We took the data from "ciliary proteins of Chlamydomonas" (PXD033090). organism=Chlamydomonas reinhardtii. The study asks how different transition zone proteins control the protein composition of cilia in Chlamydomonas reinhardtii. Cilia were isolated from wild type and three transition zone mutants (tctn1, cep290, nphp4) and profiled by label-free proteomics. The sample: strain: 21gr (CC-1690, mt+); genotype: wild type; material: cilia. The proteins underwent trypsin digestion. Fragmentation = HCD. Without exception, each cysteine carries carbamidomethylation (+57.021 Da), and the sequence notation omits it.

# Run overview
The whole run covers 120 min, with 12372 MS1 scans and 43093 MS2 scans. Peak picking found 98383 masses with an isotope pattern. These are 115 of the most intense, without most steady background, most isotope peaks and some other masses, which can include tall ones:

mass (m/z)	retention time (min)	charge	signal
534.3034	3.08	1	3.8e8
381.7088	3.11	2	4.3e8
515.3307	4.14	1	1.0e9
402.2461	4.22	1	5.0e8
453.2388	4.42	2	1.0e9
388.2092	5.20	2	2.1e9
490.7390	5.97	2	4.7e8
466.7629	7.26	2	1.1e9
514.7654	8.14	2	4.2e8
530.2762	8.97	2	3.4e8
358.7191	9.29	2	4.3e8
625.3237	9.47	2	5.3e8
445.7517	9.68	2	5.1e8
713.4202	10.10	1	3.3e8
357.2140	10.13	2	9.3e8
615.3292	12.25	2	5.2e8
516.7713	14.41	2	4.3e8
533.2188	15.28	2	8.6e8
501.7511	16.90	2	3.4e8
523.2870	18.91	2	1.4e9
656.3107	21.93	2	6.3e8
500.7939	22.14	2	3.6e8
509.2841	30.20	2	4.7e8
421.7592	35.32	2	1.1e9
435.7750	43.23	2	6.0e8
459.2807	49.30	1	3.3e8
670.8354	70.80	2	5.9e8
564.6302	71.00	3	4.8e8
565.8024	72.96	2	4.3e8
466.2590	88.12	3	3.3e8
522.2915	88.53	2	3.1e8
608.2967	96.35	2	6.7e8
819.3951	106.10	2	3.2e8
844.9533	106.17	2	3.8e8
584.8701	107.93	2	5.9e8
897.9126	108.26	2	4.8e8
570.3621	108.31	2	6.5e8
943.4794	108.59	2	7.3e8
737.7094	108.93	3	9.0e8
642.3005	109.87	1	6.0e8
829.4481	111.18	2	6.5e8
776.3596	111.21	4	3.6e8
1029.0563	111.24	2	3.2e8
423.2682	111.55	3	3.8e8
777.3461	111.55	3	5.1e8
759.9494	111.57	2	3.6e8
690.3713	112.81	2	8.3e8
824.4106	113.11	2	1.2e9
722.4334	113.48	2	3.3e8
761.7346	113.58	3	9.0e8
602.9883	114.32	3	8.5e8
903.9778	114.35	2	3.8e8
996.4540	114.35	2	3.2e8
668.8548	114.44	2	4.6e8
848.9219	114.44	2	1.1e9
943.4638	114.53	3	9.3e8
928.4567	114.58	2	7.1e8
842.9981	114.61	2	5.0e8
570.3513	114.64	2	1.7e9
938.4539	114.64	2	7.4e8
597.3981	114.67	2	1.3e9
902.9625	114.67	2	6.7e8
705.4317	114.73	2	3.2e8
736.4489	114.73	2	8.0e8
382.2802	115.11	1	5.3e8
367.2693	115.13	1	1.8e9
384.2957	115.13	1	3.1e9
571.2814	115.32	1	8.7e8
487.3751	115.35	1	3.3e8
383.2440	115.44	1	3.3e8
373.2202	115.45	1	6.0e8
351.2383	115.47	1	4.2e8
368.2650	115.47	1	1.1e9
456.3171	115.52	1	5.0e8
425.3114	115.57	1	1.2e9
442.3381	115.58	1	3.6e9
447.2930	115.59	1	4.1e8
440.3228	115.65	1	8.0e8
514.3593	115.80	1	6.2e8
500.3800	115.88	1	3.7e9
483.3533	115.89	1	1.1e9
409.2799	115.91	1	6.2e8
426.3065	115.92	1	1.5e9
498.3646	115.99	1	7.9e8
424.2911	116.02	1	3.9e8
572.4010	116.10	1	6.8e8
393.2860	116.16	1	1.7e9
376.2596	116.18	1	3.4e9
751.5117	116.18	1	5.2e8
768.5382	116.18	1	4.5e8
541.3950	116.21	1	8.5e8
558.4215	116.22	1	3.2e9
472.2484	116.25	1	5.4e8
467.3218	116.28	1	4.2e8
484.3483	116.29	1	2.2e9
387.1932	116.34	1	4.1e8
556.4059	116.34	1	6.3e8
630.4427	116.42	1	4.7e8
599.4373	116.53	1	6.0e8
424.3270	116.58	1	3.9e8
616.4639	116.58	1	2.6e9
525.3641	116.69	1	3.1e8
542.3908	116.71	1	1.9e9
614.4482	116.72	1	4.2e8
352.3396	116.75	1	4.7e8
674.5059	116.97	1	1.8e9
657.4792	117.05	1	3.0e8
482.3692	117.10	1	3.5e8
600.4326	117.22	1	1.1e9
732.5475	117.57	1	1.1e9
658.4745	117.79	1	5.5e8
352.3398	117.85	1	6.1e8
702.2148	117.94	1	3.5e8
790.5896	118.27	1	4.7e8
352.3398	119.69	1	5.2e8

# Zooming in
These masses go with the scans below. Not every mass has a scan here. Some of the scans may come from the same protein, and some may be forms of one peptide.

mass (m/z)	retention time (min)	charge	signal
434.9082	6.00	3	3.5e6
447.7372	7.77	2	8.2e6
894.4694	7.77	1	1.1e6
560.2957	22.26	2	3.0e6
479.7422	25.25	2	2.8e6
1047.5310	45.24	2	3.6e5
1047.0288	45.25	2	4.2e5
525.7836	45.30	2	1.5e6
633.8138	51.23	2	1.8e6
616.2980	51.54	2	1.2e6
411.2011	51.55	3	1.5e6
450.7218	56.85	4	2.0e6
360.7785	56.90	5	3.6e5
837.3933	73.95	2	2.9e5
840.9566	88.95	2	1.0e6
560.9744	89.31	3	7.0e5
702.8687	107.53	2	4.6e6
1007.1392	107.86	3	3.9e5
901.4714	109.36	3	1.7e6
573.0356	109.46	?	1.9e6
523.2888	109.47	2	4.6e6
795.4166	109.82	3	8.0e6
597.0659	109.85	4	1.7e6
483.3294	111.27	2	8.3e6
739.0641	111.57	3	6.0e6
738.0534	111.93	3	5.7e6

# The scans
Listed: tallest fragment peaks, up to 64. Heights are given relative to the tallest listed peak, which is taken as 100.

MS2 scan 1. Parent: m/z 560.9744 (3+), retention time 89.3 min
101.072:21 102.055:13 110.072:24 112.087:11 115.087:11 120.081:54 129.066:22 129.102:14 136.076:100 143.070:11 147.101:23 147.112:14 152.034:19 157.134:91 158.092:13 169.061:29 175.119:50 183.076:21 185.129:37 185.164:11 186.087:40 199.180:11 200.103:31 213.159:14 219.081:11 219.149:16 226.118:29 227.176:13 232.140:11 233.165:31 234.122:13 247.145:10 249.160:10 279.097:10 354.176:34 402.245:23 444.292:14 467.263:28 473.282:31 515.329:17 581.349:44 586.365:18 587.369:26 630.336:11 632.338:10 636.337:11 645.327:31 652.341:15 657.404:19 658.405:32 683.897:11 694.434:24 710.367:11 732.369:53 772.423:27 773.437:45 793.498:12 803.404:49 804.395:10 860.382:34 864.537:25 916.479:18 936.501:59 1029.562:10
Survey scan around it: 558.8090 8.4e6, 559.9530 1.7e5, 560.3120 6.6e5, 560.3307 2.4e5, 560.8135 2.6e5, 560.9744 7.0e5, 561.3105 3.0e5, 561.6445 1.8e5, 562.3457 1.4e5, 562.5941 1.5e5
Peak annotations: 101.072 Imm-Q, 112.087 Imm-R-17, 158.092 a2, 169.061 b2-17, 175.119 y1, 186.087 b2, 354.176 int(QPQ), 467.263 int(PQQL), 473.282 y4, 645.327 y6, 652.341 b6, 732.369 y7, 803.404 y8, 916.479 y9, 1029.562 y10
Best hit: GQPQQLLLASGDQAVR
ID confidence: confident
From: NACHT domain-containing protein (CHLRE_17g723450v5, A0A2K3CQG1)

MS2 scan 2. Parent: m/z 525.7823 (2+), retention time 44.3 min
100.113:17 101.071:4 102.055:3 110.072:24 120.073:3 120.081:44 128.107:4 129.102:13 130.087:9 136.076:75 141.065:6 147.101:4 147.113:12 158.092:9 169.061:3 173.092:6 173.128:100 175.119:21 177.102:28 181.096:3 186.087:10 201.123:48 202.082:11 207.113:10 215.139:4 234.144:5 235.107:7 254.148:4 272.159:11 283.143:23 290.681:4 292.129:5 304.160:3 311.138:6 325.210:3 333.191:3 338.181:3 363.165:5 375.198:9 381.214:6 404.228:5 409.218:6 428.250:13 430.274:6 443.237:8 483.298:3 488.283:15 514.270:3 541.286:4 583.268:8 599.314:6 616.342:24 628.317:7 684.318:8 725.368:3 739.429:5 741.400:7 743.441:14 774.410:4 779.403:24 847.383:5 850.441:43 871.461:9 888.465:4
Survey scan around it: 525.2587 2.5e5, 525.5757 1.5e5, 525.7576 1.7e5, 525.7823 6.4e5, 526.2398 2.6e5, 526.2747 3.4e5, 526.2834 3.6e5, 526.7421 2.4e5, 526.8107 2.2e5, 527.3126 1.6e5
Peak annotations: 101.071 Imm-Q, 102.055 Imm-E, 136.076 Imm-Y, 158.092 y1-17, 173.128 a2, 175.119 y1, 201.123 b2, 207.113 int(AY-28), 235.107 int(AY), 254.148 b3-18, 272.159 b3, 292.129 int(YQ), 304.160 y2, 363.165 int(AYQ), 375.198 y3, 488.283 y4, 599.314 y5-17, 616.342 y5, 779.403 y6, 850.441 y7
Best hit: SLAYQLAER
ID confidence: confident
From: NACHT domain-containing protein (CHLRE_17g723450v5, A0A2K3CQG1)
Further peaks fit a co-eluting peptide: GFYTSDFSK [z=2] - 147.113 y1, 234.144 y2, 381.214 y3, 583.268 y5, 684.318 y6, 847.383 y7

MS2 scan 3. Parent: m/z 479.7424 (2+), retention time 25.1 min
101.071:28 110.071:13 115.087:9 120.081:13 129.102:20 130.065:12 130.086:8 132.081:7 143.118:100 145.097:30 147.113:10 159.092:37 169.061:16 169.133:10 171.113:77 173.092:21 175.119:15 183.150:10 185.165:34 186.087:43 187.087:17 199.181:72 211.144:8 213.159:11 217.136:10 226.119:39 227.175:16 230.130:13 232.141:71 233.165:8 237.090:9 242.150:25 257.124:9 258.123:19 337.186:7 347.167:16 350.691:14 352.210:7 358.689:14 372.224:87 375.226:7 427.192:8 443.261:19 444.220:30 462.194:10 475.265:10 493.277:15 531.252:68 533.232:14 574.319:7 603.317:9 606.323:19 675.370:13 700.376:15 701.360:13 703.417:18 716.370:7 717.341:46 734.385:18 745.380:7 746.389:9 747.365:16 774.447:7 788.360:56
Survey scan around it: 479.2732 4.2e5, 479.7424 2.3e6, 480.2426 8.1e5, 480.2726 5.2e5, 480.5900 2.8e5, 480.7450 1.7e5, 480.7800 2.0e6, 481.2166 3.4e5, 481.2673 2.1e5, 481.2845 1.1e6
Peak annotations: 143.118 a2, 159.092 Imm-W, 171.113 b2, 175.119 y1, 232.141 y2, 242.150 b3, 257.124 y5-18^2+, 347.167 y3, 427.192 y4-17, 444.220 y4, 531.252 y5
Best hit: AVAWSPDGR
ID confidence: probable
Next best: GLAWSPDGR [unlikely]
More than one peptide fits the precursor and some of the fragments.
From: NACHT domain-containing protein (CHLRE_17g723450v5, A0A2K3CQG1)

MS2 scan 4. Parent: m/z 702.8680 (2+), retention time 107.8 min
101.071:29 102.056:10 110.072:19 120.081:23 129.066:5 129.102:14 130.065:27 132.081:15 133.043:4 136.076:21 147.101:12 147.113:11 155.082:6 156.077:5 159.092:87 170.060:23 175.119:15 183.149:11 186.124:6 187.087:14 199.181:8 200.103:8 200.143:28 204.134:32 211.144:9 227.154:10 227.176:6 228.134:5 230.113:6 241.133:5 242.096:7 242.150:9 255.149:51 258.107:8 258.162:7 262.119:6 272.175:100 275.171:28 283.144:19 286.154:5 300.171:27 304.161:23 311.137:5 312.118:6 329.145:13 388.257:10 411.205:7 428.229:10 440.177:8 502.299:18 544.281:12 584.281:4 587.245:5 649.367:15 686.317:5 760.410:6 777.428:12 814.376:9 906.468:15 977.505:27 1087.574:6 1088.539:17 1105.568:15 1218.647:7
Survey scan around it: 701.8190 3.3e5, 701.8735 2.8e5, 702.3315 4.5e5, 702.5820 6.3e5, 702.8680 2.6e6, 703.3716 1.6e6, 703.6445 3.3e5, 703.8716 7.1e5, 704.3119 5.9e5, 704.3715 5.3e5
Peak annotations: 101.071 Imm-Q, 102.056 Imm-E, 120.081 Imm-F, 129.066 int(AG), 129.102 y1-18, 147.113 y1, 159.092 Imm-W, 186.124 y2-18, 200.103 int(QA), 204.134 y2, 228.134 int(NL), 230.113 int(EQ-28), 242.150 int(LQ), 258.107 int(EQ), 262.119 int(FN), 272.175 a2, 275.171 y3, 300.171 b2, 311.137 int(QAE-18), 329.145 int(QAE), 388.257 y4, 411.205 b3-17, 428.229 b3, 502.299 y5, 544.281 y10-18^2+, 649.367 y6, 777.428 y7, 906.468 y8, 977.505 y9, 1088.539 y10-17, 1105.568 y10, 1218.647 y11
Best hit: WLQAEQFNLAGK
ID confidence: confident
From: NACHT domain-containing protein (CHLRE_17g723450v5, A0A2K3CQG1)

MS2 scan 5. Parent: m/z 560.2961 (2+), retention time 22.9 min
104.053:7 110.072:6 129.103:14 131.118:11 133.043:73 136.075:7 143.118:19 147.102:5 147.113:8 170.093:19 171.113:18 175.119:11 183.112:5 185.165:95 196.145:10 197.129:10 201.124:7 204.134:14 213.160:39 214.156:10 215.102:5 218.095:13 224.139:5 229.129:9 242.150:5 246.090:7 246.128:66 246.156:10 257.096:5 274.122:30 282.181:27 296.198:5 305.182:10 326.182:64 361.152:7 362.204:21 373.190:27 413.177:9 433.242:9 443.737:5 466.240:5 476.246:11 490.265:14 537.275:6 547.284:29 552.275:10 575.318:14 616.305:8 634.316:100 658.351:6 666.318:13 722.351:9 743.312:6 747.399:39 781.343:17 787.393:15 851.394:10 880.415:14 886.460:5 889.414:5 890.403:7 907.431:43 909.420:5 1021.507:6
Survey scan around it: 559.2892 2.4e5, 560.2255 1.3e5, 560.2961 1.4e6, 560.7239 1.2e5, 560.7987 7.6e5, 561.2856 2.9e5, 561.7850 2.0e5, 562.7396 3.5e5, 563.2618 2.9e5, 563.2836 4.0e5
Peak annotations: 129.103 y1-18, 133.043 Imm-C(cam), 147.113 y1, 183.112 int(IS-18), 185.165 a2, 201.124 int(IS), 204.134 y2, 213.160 b2, 246.128 int(LC-28), 274.122 int(LC), 305.182 y3, 361.152 int(CIS), 362.204 y4, 373.190 b3, 433.242 y5, 490.265 y6, 547.284 y7, 616.305 y8-18, 634.316 y8, 747.399 y9, 889.414 y10-18, 890.403 y10-17, 907.431 y10
Best hit: VLCISGGAGTGK
ID confidence: confident
From: NACHT domain-containing protein (CHLRE_17g723450v5, A0A2K3CQG1)
Further peaks fit a co-eluting peptide: QLVDEAYQR [z=2] - 175.119 y1, 242.150 b2, 466.240 y3, 537.275 y4, 666.318 y5, 781.343 y6, 880.415 y7

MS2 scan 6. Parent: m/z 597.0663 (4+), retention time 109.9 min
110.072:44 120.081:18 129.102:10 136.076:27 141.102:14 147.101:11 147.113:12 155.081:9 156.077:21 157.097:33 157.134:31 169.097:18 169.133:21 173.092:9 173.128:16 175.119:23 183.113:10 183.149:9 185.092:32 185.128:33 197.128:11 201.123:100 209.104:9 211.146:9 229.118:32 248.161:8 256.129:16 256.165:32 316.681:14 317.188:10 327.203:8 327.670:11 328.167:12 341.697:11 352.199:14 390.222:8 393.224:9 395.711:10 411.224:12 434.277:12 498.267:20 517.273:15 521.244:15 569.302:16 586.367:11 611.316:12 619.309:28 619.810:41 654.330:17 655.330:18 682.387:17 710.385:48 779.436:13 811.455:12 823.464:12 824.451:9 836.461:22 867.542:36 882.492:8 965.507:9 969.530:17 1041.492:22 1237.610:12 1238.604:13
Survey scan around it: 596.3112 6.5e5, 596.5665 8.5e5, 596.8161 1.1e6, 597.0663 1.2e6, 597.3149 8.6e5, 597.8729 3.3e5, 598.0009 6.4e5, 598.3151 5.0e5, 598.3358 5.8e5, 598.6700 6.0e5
Peak annotations: 110.072 Imm-H, 157.097 a2, 175.119 y1, 185.092 b2, 256.129 b3, 256.165 int(AAL), 317.188 y3, 327.203 int(AAAL), 327.670 y6^2+, 393.224 int(AALH), 395.711 b9^2+, 517.273 y5, 521.244 y10^2+, 619.309 y12^2+, 619.810 y12^2+ isotope, 654.330 y6, 655.330 y6 isotope, 1041.492 y10, 1237.610 y12, 1238.604 y12 isotope
Best hit: SPAAAALHALATAPVGCGLHAEAAR picked at isotope +2
ID confidence: probable
From: NACHT domain-containing protein (CHLRE_17g723450v5, A0A2K3CQG1)

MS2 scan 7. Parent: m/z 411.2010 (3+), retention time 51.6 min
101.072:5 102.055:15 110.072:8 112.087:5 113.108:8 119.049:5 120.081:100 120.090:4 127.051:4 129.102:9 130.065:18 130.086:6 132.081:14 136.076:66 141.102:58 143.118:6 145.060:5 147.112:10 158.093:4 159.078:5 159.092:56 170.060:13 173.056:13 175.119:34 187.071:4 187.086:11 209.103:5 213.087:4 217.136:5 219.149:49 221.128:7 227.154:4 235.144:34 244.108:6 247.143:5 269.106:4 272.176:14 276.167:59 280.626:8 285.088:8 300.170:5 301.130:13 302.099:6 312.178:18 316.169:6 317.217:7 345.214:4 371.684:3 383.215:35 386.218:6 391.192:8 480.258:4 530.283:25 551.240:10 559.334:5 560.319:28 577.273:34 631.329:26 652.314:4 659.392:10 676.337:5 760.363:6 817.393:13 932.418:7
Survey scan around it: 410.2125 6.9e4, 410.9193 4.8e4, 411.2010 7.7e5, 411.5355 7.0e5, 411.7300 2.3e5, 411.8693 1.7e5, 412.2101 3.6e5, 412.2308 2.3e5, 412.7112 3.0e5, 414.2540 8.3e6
Peak annotations: 102.055 Imm-E, 110.072 Imm-H, 112.087 Imm-R-17, 120.081 Imm-F, 158.093 y1-17, 159.092 Imm-W, 175.119 y1, 272.176 a2, 300.170 b2, 302.099 int(DGE), 312.178 y2, 316.169 y5^2+, 371.684 y6-18^2+, 383.215 y3, 530.283 y4, 551.240 y9-17^2+, 631.329 y5, 817.393 y7, 932.418 y8
Best hit: LWDGETFAHR
ID confidence: confident
From: NACHT domain-containing protein (CHLRE_17g723450v5, A0A2K3CQG1)

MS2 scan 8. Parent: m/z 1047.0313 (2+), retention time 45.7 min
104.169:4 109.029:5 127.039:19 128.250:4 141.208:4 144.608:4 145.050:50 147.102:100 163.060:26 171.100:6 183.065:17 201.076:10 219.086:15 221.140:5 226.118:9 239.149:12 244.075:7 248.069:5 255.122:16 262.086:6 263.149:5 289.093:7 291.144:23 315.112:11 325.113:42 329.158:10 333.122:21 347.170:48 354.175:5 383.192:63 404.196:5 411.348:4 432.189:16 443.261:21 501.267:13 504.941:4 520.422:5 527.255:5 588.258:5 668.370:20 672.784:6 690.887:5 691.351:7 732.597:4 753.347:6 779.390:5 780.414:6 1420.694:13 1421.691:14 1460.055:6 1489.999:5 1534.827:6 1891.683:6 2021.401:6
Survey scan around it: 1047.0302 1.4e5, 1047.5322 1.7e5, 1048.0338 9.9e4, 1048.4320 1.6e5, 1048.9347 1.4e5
Peak annotations: 244.075 b2-18, 262.086 b2, 315.112 b3-18, 333.122 b3, 404.196 a4, 432.189 b4, 443.261 y4, 668.370 y6
Best hit: CTAVLQPQQEAAQPQPQAK
ID confidence: probable
From: NACHT domain-containing protein (CHLRE_17g723450v5, A0A2K3CQG1)

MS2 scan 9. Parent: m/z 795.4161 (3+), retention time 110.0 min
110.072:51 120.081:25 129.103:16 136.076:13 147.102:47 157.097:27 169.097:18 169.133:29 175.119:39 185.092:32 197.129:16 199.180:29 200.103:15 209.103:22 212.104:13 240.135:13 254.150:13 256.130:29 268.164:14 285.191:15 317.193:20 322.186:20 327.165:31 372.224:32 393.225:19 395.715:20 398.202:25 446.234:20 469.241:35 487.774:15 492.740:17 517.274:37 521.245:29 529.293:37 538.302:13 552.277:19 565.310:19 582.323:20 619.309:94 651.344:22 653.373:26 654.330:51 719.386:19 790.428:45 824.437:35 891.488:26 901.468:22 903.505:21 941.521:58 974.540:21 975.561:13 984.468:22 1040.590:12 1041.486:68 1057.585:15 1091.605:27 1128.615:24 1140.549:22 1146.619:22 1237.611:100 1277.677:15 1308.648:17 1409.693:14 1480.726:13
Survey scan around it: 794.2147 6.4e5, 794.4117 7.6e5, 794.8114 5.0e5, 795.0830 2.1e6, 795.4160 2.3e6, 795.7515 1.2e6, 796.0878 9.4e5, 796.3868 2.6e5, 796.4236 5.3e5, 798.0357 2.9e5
Peak annotations: 110.072 Imm-H, 157.097 a2, 169.097 int(PA), 169.133 int(PV-28), 175.119 y1, 185.092 b2, 197.129 int(PV), 209.103 int(HA), 240.135 int(PAA), 254.150 int(PVG), 256.130 b3, 268.164 int(APV), 317.193 y3, 322.186 int(ALH), 327.165 b4, 393.225 int(AALH), 395.715 b9^2+, 398.202 b5, 446.234 y4, 469.241 b6, 487.774 b11^2+, 492.740 y9^2+, 517.274 y5, 521.245 y10^2+, 529.293 b12-18^2+, 538.302 b12^2+, 582.323 b7, 619.309 y12^2+, 654.330 y6, 719.386 b8, 790.428 b9, 824.437 y8, 901.468 y18^2+, 903.505 b10, 974.540 b11, 984.468 y9, 1041.486 y10, 1057.585 b12-18, 1128.615 b13-18, 1140.549 y11, 1146.619 b13, 1237.611 y12, 1308.648 y13, 1409.693 y14, 1480.726 y15
Best hit: SPAAAALHALATAPVGCGLHAEAAR picked at isotope +1
ID confidence: confident
From: NACHT domain-containing protein (CHLRE_17g723450v5, A0A2K3CQG1)

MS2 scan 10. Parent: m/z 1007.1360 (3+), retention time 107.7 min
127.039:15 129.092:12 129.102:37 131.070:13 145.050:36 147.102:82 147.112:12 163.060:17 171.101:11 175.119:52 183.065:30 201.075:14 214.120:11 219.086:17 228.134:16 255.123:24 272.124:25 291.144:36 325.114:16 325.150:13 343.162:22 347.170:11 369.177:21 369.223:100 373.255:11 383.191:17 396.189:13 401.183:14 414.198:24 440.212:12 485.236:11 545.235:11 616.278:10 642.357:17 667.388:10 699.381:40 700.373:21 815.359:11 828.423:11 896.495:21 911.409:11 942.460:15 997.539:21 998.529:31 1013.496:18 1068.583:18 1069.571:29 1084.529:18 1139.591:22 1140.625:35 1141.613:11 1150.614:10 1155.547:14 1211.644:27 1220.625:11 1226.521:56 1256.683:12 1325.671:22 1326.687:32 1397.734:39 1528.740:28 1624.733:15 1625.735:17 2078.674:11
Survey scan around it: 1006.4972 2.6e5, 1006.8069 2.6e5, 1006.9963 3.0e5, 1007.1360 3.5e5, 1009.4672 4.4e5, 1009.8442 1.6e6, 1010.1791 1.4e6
Peak annotations: 175.119 y1, 373.255 y3, 401.183 b3, 642.357 y6, 699.381 y7, 828.423 y8, 942.460 y9, 1013.496 y10, 1084.529 y11
Best hit: VWDLTTGAAGAGGSGSGSGGTDAAANEGPGDVVR picked at isotope +2
ID confidence: probable
From: NACHT domain-containing protein (CHLRE_17g723450v5, A0A2K3CQG1)

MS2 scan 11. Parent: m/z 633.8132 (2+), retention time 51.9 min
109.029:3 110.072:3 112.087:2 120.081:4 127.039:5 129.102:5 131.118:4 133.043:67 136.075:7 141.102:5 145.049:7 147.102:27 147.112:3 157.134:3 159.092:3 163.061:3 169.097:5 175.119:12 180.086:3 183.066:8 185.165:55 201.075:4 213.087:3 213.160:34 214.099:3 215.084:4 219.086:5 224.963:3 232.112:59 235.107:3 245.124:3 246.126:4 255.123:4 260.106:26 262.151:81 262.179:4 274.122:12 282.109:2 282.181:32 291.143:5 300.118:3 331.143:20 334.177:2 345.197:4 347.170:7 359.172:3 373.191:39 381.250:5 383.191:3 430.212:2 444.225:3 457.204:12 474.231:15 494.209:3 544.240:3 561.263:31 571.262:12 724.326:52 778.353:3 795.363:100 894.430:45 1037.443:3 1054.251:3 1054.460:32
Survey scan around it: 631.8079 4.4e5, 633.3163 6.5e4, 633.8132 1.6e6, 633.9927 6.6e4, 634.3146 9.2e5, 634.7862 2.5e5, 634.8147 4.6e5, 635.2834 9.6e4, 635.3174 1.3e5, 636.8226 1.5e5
Peak annotations: 112.087 Imm-R-17, 133.043 Imm-C(cam), 136.075 Imm-Y, 175.119 y1, 185.165 a2, 213.087 int(PD), 213.160 b2, 232.112 int(CV-28), 235.107 int(AY), 245.124 y2-17, 246.126 int(LC-28), 260.106 int(CV), 262.151 y2, 274.122 int(LC), 282.109 int(SPD-18), 300.118 int(SPD), 331.143 int(CVA), 334.177 int(VAY), 345.197 a3, 373.191 b3, 444.225 int(LCVA), 457.204 y4-17, 474.231 y4, 494.209 int(CVAY), 544.240 y5-17, 561.263 y5, 724.326 y6, 795.363 y7, 894.430 y8, 1037.443 y9-17, 1054.460 y9
Best hit: VLCVAYSPDSR
ID confidence: confident
From: NACHT domain-containing protein (CHLRE_17g723450v5, A0A2K3CQG1)

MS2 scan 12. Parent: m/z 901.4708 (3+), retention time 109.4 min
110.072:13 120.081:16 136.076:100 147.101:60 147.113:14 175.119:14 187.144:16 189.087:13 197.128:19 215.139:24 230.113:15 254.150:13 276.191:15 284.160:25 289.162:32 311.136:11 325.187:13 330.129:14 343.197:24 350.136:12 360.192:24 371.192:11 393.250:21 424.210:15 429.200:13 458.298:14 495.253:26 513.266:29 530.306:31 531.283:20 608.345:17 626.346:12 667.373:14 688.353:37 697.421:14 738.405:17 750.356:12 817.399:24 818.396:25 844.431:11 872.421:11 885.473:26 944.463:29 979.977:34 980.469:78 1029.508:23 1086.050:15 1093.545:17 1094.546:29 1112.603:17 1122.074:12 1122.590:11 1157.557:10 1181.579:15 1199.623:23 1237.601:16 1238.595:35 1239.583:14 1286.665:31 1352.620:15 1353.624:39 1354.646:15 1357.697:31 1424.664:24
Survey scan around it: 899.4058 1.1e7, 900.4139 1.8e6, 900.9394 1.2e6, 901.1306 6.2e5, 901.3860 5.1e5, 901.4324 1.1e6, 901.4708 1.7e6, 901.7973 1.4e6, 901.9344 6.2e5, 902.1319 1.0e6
Peak annotations: 110.072 Imm-H, 120.081 Imm-F, 147.113 y1, 189.087 b2, 197.128 y3^2+, 230.113 int(SAA), 284.160 b3-18, 343.197 int(LSAA), 371.192 b4-18, 393.250 y3, 513.266 b6-18, 530.306 y4, 531.283 b6, 626.346 b7-18, 667.373 y5, 738.405 y6, 872.421 y19^2+, 885.473 y7, 944.463 y21^2+, 979.977 y22^2+, 1029.508 y23^2+, 1086.050 y24^2+, 1112.603 y10, 1199.623 y11, 1286.665 y12, 1357.697 y13
Best hit: STLSAALVASGGGSGGAASSGAVFAHHFVK picked at isotope +1
ID confidence: probable
From: NACHT domain-containing protein (CHLRE_17g723450v5, A0A2K3CQG1)

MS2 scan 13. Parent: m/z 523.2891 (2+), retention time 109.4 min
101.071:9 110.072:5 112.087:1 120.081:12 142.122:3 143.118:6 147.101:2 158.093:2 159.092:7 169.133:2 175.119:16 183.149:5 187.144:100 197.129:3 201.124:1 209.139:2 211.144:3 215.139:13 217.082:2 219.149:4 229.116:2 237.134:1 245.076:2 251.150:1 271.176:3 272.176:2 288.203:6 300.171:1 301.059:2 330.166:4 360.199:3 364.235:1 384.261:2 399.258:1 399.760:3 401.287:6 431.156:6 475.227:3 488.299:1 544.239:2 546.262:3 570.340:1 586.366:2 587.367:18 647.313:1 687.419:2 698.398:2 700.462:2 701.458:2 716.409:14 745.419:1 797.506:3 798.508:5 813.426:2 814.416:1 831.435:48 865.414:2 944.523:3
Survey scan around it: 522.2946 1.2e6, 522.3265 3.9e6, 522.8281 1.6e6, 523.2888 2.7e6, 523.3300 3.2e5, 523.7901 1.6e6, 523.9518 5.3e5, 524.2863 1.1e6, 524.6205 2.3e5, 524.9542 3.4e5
Peak annotations: 112.087 Imm-R-17, 158.093 y1-17, 159.092 Imm-W, 175.119 y1, 187.144 a2, 197.129 b2-18, 201.124 int(LD-28), 215.139 b2, 217.082 int(DE-28), 229.116 int(LD), 245.076 int(DE), 271.176 y2-17, 272.176 int(WL-28), 288.203 y2, 300.171 int(WL), 330.166 b3, 384.261 y3-17, 401.287 y3, 431.156 int(DEW), 544.239 int(LDEW), 570.340 y4-17, 587.367 y4, 698.398 y5-18, 716.409 y5, 813.426 y6-18, 814.416 y6-17, 831.435 y6, 944.523 y7
Best hit: TLDEWLLR
ID confidence: confident
From: NACHT domain-containing protein (CHLRE_17g723450v5, A0A2K3CQG1)

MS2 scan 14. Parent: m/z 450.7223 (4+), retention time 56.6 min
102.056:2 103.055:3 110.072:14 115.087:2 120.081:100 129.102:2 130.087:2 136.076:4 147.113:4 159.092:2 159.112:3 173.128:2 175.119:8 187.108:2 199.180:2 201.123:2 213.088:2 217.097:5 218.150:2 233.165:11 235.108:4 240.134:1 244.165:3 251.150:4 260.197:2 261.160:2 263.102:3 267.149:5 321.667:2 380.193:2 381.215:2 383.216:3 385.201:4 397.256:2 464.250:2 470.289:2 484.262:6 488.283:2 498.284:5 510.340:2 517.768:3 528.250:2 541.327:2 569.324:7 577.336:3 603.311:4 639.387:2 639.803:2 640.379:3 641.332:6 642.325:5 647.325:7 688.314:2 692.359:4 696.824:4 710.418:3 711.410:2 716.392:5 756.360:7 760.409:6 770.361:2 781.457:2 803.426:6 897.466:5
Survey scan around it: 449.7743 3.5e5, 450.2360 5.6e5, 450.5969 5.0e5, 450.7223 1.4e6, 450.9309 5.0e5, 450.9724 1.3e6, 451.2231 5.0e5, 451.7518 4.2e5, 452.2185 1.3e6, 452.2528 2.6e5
Peak annotations: 102.056 Imm-E, 110.072 Imm-H, 120.081 Imm-F, 136.076 Imm-Y, 175.119 y1, 233.165 a2, 251.150 int(HL), 261.160 b2, 383.216 y3, 484.262 y4, 517.768 y8^2+, 639.803 y10^2+, 647.325 y5, 688.314 y11-17^2+, 696.824 y11^2+, 760.409 y6, 770.361 y12^2+, 897.466 y7
Best hit: LFFNDEHHLYTAHR
ID confidence: confident
From: NACHT domain-containing protein (CHLRE_17g723450v5, A0A2K3CQG1)

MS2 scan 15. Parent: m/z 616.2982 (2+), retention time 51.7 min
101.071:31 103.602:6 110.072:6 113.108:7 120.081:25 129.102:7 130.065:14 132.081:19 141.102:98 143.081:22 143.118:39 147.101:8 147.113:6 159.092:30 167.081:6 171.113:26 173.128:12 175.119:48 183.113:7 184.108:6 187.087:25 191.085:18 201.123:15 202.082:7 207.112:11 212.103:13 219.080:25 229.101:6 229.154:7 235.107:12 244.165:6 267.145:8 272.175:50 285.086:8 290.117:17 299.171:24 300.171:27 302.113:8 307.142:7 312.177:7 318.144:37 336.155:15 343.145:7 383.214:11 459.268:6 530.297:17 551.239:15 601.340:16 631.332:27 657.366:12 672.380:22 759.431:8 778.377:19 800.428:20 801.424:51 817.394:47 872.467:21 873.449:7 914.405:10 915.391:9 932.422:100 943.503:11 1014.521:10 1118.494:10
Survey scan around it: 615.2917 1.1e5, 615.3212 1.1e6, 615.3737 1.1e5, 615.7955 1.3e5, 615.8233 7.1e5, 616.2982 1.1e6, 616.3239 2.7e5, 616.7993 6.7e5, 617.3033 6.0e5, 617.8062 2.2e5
The same neutral mass as scan 7, in a different charge state and at about the same time. Recurring here: that scan's b2, y1, y2, y3, y5, y7 and y8.
Peak annotations: 110.072 Imm-H, 120.081 Imm-F, 159.092 Imm-W, 175.119 y1, 272.175 a2, 300.171 b2, 312.177 y2, 383.214 y3, 551.239 y9-17^2+, 631.332 y5, 817.394 y7, 914.405 y8-18, 915.391 y8-17, 932.422 y8, 1118.494 y9
Best hit: LWDGETFAHR
ID confidence: confident
From: NACHT domain-containing protein (CHLRE_17g723450v5, A0A2K3CQG1)

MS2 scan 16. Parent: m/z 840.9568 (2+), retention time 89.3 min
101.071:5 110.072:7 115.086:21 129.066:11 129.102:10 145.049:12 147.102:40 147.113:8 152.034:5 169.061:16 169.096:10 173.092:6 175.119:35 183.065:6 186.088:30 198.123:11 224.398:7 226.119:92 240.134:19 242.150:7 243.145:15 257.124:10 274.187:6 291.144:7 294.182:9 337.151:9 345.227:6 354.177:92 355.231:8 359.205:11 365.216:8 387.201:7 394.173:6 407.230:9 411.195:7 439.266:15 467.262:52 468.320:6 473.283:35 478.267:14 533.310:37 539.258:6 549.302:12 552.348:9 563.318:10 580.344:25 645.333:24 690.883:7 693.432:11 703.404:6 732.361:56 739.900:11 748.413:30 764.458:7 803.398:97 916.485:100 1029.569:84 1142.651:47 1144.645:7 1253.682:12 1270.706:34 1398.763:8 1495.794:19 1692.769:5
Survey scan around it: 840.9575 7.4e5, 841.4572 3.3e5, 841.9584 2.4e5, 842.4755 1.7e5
Same neutral mass as scan 1, in a different charge state and at about the same time. Shared peaks include scan 1's b2, y1, y4, y6, y7, y8, y9 and y10.
Peak annotations: 101.071 Imm-Q, 169.061 b2-17, 175.119 y1, 186.088 b2, 198.123 int(QP-28), 226.119 int(QP), 242.150 int(QL), 257.124 int(QQ), 274.187 y2, 345.227 y3, 354.177 int(QPQ), 355.231 int(QLL), 394.173 b4-17, 411.195 b4, 467.262 int(PQQL), 468.320 int(QLLL), 473.283 y4, 539.258 b5, 563.318 y11-17^2+, 580.344 int(PQQLL), 645.333 y6, 690.883 y13-18^2+, 693.432 int(PQQLLL), 732.361 y7, 739.900 y14-17^2+, 748.413 y14^2+, 803.398 y8, 916.485 y9, 1029.569 y10, 1142.651 y11, 1253.682 y12-17, 1270.706 y12, 1398.763 y13
Best hit: GQPQQLLLASGDQAVR
ID confidence: confident
From: NACHT domain-containing protein (CHLRE_17g723450v5, A0A2K3CQG1)

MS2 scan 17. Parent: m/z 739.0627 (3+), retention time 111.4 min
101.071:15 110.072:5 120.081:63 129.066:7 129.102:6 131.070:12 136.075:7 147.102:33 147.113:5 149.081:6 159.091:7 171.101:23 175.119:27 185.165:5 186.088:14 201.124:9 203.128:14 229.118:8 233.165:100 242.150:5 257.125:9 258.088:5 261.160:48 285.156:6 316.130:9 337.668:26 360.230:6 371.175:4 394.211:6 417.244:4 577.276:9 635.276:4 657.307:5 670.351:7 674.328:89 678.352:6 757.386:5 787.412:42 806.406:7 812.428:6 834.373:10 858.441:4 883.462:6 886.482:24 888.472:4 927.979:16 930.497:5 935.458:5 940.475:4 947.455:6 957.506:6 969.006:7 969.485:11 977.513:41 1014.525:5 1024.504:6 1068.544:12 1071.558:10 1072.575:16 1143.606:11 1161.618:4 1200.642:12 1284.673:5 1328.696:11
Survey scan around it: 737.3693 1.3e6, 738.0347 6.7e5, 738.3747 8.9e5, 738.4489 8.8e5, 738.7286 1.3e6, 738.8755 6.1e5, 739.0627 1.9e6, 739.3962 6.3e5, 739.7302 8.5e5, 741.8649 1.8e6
Peak annotations: 101.071 Imm-Q, 120.081 Imm-F, 129.066 int(AG), 175.119 y1, 186.088 int(GQ), 201.124 int(VT), 233.165 a2, 257.125 int(AGQ), 258.088 int(PC), 261.160 b2, 285.156 int(GQV), 337.668 y5^2+, 360.230 b3, 371.175 int(LPC), 394.211 y6^2+, 417.244 y3, 577.276 y4, 657.307 y5-17, 674.328 y5, 787.412 y6, 886.482 y7, 927.979 y17^2+, 930.497 b8, 969.006 y18-17^2+, 977.513 y18^2+, 1071.558 y9, 1072.575 b10, 1143.606 b11, 1200.642 b12, 1284.673 y12, 1328.696 b13
Best hit: FIVTTRPDAAAGQVLPCLER picked at isotope +1
ID confidence: confident
From: NACHT domain-containing protein (CHLRE_17g723450v5, A0A2K3CQG1)

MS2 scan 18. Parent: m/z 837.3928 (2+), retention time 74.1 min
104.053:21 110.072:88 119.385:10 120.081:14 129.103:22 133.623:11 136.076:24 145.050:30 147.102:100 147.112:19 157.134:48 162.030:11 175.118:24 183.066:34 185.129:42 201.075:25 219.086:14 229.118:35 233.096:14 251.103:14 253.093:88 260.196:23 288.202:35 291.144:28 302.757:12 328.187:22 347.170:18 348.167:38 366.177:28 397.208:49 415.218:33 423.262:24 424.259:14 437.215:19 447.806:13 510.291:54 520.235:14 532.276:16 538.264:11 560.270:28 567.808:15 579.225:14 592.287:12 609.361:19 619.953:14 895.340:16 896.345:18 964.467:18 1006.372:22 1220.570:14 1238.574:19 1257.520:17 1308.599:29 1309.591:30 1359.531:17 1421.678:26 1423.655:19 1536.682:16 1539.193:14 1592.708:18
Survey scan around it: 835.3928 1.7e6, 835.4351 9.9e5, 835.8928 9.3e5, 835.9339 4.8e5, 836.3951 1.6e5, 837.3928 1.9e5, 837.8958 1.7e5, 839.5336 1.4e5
Peak annotations: 104.053 Imm-M, 110.072 Imm-H, 175.118 y1, 253.093 b2, 288.202 y2, 348.167 b3-18, 366.177 b3, 437.215 b4, 538.264 b5, 964.467 y8, 1220.570 y11-17, 1257.520 b12, 1308.599 y12, 1421.678 y13
Best hit: HDLATGDTESVMELR
ID confidence: confident
From: NACHT domain-containing protein (CHLRE_17g723450v5, A0A2K3CQG1)

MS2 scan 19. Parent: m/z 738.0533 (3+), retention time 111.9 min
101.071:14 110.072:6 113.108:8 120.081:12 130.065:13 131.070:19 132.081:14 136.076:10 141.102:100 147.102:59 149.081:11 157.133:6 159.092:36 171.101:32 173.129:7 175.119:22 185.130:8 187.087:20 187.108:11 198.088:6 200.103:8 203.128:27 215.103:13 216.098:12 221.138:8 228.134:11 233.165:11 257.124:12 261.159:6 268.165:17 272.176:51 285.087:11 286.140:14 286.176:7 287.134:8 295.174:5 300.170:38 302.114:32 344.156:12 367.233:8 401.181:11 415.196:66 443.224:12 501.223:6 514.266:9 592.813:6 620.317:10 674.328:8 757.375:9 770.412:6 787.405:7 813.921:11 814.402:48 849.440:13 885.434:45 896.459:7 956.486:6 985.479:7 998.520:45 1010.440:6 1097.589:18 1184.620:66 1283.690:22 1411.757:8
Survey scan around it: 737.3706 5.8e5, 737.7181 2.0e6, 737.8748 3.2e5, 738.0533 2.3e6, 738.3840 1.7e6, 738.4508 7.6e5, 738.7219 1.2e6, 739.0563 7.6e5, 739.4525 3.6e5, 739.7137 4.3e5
Peak annotations: 101.071 Imm-Q, 110.072 Imm-H, 157.133 int(LA-28), 159.092 Imm-W, 175.119 y1, 185.130 int(LA), 187.108 int(VS), 198.088 int(ASG-18), 200.103 int(AQ), 215.103 int(DV), 216.098 int(ASG), 228.134 int(QV), 257.124 int(GAQ), 268.165 int(VSV-18), 272.176 a2, 286.140 int(DVA), 286.176 int(VSV), 287.134 int(ASGA), 300.170 b2, 302.114 int(WD), 344.156 int(SGAQ), 401.181 int(WDV), 415.196 b3, 443.224 y8^2+, 514.266 b4, 592.813 y11^2+, 620.317 y5, 757.375 y6, 770.412 y15^2+, 787.405 b16-18^2+, 813.921 y16^2+, 814.402 y7, 849.440 y17^2+, 885.434 y8, 956.486 y19^2+, 998.520 y9, 1097.589 y10, 1184.620 y11, 1283.690 y12, 1411.757 y13
Best hit: IWDVASGAQVSVLAGHNMTVR picked at isotope +1
ID confidence: confident
From: NACHT domain-containing protein (CHLRE_17g723450v5, A0A2K3CQG1)

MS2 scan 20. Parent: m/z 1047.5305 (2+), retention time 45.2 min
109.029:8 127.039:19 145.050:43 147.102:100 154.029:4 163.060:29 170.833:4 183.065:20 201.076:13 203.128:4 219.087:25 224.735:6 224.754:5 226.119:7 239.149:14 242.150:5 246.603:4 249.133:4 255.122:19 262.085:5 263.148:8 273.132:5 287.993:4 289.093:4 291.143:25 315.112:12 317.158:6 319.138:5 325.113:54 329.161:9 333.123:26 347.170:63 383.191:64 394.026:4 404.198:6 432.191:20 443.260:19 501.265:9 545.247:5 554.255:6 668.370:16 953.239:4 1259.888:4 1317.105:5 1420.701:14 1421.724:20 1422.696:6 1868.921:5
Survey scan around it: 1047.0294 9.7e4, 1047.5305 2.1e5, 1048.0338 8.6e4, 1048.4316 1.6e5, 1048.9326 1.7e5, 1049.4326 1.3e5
Peak annotations: 262.085 b2, 315.112 b3-18, 333.123 b3, 404.198 a4, 432.191 b4, 443.260 y4, 668.370 y6, 1420.701 y13
Best hit: CTAVLQPQQEAAQPQPQAK picked at isotope +1
ID confidence: probable
From: NACHT domain-containing protein (CHLRE_17g723450v5, A0A2K3CQG1)

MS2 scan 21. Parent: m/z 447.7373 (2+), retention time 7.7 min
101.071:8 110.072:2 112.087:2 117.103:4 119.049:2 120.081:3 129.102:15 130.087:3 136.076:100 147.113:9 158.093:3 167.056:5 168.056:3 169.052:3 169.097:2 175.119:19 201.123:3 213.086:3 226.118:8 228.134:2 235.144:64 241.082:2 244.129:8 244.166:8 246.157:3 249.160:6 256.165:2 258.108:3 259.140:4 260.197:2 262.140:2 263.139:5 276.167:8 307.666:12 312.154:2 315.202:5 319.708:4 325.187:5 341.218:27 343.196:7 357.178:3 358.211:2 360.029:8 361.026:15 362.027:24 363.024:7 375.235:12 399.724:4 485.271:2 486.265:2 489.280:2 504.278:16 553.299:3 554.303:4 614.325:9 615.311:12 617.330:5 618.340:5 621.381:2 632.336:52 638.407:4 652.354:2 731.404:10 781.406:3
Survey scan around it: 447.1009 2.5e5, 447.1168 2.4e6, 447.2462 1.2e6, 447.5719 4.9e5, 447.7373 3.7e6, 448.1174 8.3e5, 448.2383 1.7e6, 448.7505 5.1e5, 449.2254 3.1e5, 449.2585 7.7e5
Peak annotations: 101.071 Imm-Q, 112.087 Imm-R-17, 136.076 Imm-Y, 158.093 y1-17, 175.119 y1, 201.123 int(VT), 228.134 int(VQ), 235.144 a2, 244.129 y4-17^2+, 258.108 int(QE), 259.140 y2-17, 263.139 b2, 276.167 y2, 307.666 y5-18^2+, 357.178 int(VQE), 358.211 y3-17, 375.235 y3, 486.265 y4-18, 504.278 y4, 614.325 y5-18, 615.311 y5-17, 632.336 y5, 731.404 y6
Best hit: YVQEVTR
ID confidence: confident
From: NACHT domain-containing protein (CHLRE_17g723450v5, A0A2K3CQG1)

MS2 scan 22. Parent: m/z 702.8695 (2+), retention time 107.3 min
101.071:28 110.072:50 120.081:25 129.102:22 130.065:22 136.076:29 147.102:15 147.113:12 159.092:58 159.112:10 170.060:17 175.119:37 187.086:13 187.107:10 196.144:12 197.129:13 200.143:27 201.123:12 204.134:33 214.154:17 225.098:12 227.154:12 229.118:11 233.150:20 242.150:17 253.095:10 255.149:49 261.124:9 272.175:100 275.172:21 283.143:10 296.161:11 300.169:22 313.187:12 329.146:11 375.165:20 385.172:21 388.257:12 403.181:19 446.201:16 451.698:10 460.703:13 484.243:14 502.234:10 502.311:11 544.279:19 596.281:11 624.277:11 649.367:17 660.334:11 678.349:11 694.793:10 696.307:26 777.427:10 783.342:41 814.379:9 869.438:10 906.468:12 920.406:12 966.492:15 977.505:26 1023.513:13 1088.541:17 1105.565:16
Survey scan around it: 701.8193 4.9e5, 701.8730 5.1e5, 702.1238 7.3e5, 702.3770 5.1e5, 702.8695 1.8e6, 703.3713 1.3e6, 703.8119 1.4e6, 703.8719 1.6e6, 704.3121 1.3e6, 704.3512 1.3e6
The same precursor as scan 4. Shared peaks include scan 4's y2, y3, y4, y6, y7, y8, y9 and y10.
Peak annotations: 101.071 Imm-Q, 120.081 Imm-F, 129.102 y1-18, 147.113 y1, 159.092 Imm-W, 187.107 y2-17, 204.134 y2, 242.150 int(LAG), 272.175 a2, 275.172 y3, 300.169 b2, 313.187 int(LQA), 329.146 int(QAE), 388.257 y4, 544.279 y10-18^2+, 649.367 y6, 777.427 y7, 906.468 y8, 977.505 y9, 1088.541 y10-17, 1105.565 y10
Best hit: WLQAEQFNLAGK
ID confidence: confident
From: NACHT domain-containing protein (CHLRE_17g723450v5, A0A2K3CQG1)

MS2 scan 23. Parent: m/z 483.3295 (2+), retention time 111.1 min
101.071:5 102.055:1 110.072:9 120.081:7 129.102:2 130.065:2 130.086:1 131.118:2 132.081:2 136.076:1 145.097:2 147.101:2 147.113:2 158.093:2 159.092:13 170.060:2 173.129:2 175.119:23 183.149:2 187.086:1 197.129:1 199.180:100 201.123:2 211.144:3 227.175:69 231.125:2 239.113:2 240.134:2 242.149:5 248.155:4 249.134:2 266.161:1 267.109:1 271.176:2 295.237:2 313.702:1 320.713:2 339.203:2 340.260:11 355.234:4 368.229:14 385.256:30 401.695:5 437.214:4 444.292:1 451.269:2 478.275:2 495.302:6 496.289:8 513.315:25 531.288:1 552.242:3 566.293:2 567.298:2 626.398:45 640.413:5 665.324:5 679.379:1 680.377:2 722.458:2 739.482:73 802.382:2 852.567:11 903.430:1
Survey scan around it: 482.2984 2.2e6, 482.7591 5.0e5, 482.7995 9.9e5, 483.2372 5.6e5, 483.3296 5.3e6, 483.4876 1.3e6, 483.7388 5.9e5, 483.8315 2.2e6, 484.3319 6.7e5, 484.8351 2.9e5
Peak annotations: 101.071 Imm-Q, 158.093 y1-17, 175.119 y1, 183.149 int(PL-28), 199.180 a2, 211.144 int(PL), 227.175 b2, 242.149 int(LQ), 271.176 y2-17, 313.702 y5^2+, 339.203 int(LQP), 340.260 b3, 355.234 int(LLQ), 368.229 y3-17, 385.256 y3, 495.302 y4-18, 496.289 y4-17, 513.315 y4, 626.398 y5, 722.458 y6-17, 739.482 y6, 852.567 y7
Best hit: LLLLQPLR
ID confidence: confident
From: NACHT domain-containing protein (CHLRE_17g723450v5, A0A2K3CQG1)

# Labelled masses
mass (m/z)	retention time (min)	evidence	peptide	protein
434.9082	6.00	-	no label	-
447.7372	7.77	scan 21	YVQEVTR	NACHT domain-containing protein (A0A2K3CQG1)
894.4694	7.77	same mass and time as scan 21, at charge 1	YVQEVTR	NACHT domain-containing protein (A0A2K3CQG1)
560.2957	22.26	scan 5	VLCISGGAGTGK	NACHT domain-containing protein (A0A2K3CQG1)
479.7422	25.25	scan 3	AVAWSPDGR	NACHT domain-containing protein (A0A2K3CQG1)
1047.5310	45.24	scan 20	CTAVLQPQQEAAQPQPQAK picked at isotope +1	NACHT domain-containing protein (A0A2K3CQG1)
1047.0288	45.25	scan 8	CTAVLQPQQEAAQPQPQAK	NACHT domain-containing protein (A0A2K3CQG1)
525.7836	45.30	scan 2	SLAYQLAER	NACHT domain-containing protein (A0A2K3CQG1)
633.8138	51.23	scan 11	VLCVAYSPDSR	NACHT domain-containing protein (A0A2K3CQG1)
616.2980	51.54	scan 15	LWDGETFAHR	NACHT domain-containing protein (A0A2K3CQG1)
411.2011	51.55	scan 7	LWDGETFAHR	NACHT domain-containing protein (A0A2K3CQG1)
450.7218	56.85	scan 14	LFFNDEHHLYTAHR	NACHT domain-containing protein (A0A2K3CQG1)
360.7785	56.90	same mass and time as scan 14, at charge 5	LFFNDEHHLYTAHR	NACHT domain-containing protein (A0A2K3CQG1)
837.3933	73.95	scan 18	HDLATGDTESVMELR	NACHT domain-containing protein (A0A2K3CQG1)
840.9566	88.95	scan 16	GQPQQLLLASGDQAVR	NACHT domain-containing protein (A0A2K3CQG1)
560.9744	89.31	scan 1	GQPQQLLLASGDQAVR	NACHT domain-containing protein (A0A2K3CQG1)
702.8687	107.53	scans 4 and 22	WLQAEQFNLAGK	NACHT domain-containing protein (A0A2K3CQG1)
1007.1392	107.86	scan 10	VWDLTTGAAGAGGSGSGSGGTDAAANEGPGDVVR picked at isotope +2	NACHT domain-containing protein (A0A2K3CQG1)
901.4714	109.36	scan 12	STLSAALVASGGGSGGAASSGAVFAHHFVK picked at isotope +1	NACHT domain-containing protein (A0A2K3CQG1)
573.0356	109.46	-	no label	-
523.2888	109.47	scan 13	TLDEWLLR	NACHT domain-containing protein (A0A2K3CQG1)
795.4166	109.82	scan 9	SPAAAALHALATAPVGCGLHAEAAR picked at isotope +1	NACHT domain-containing protein (A0A2K3CQG1)
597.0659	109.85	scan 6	SPAAAALHALATAPVGCGLHAEAAR picked at isotope +2	NACHT domain-containing protein (A0A2K3CQG1)
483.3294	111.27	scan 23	LLLLQPLR	NACHT domain-containing protein (A0A2K3CQG1)
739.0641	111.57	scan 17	FIVTTRPDAAAGQVLPCLER picked at isotope +1	NACHT domain-containing protein (A0A2K3CQG1)
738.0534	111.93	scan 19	IWDVASGAQVSVLAGHNMTVR picked at isotope +1	NACHT domain-containing protein (A0A2K3CQG1)

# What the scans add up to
- Scans 1, 2, 3, 4, 5, 6, 7, 8, 9, 10, 11, 12, 13, 14, 15, 16, 17, 18, 19, 20, 21, 22 and 23: 18 peptides of NACHT domain-containing protein (CHLRE_17g723450v5, A0A2K3CQG1). These scans cover residues 157-163, 406-447, 462-470, 498-505, 584-603, 765-786, 947-983, 1015-1025, 1047-1065, 1098-1106, 1162-1182, 1253-1267, 1291-1316 and 1349-1382 of its 1807 residues.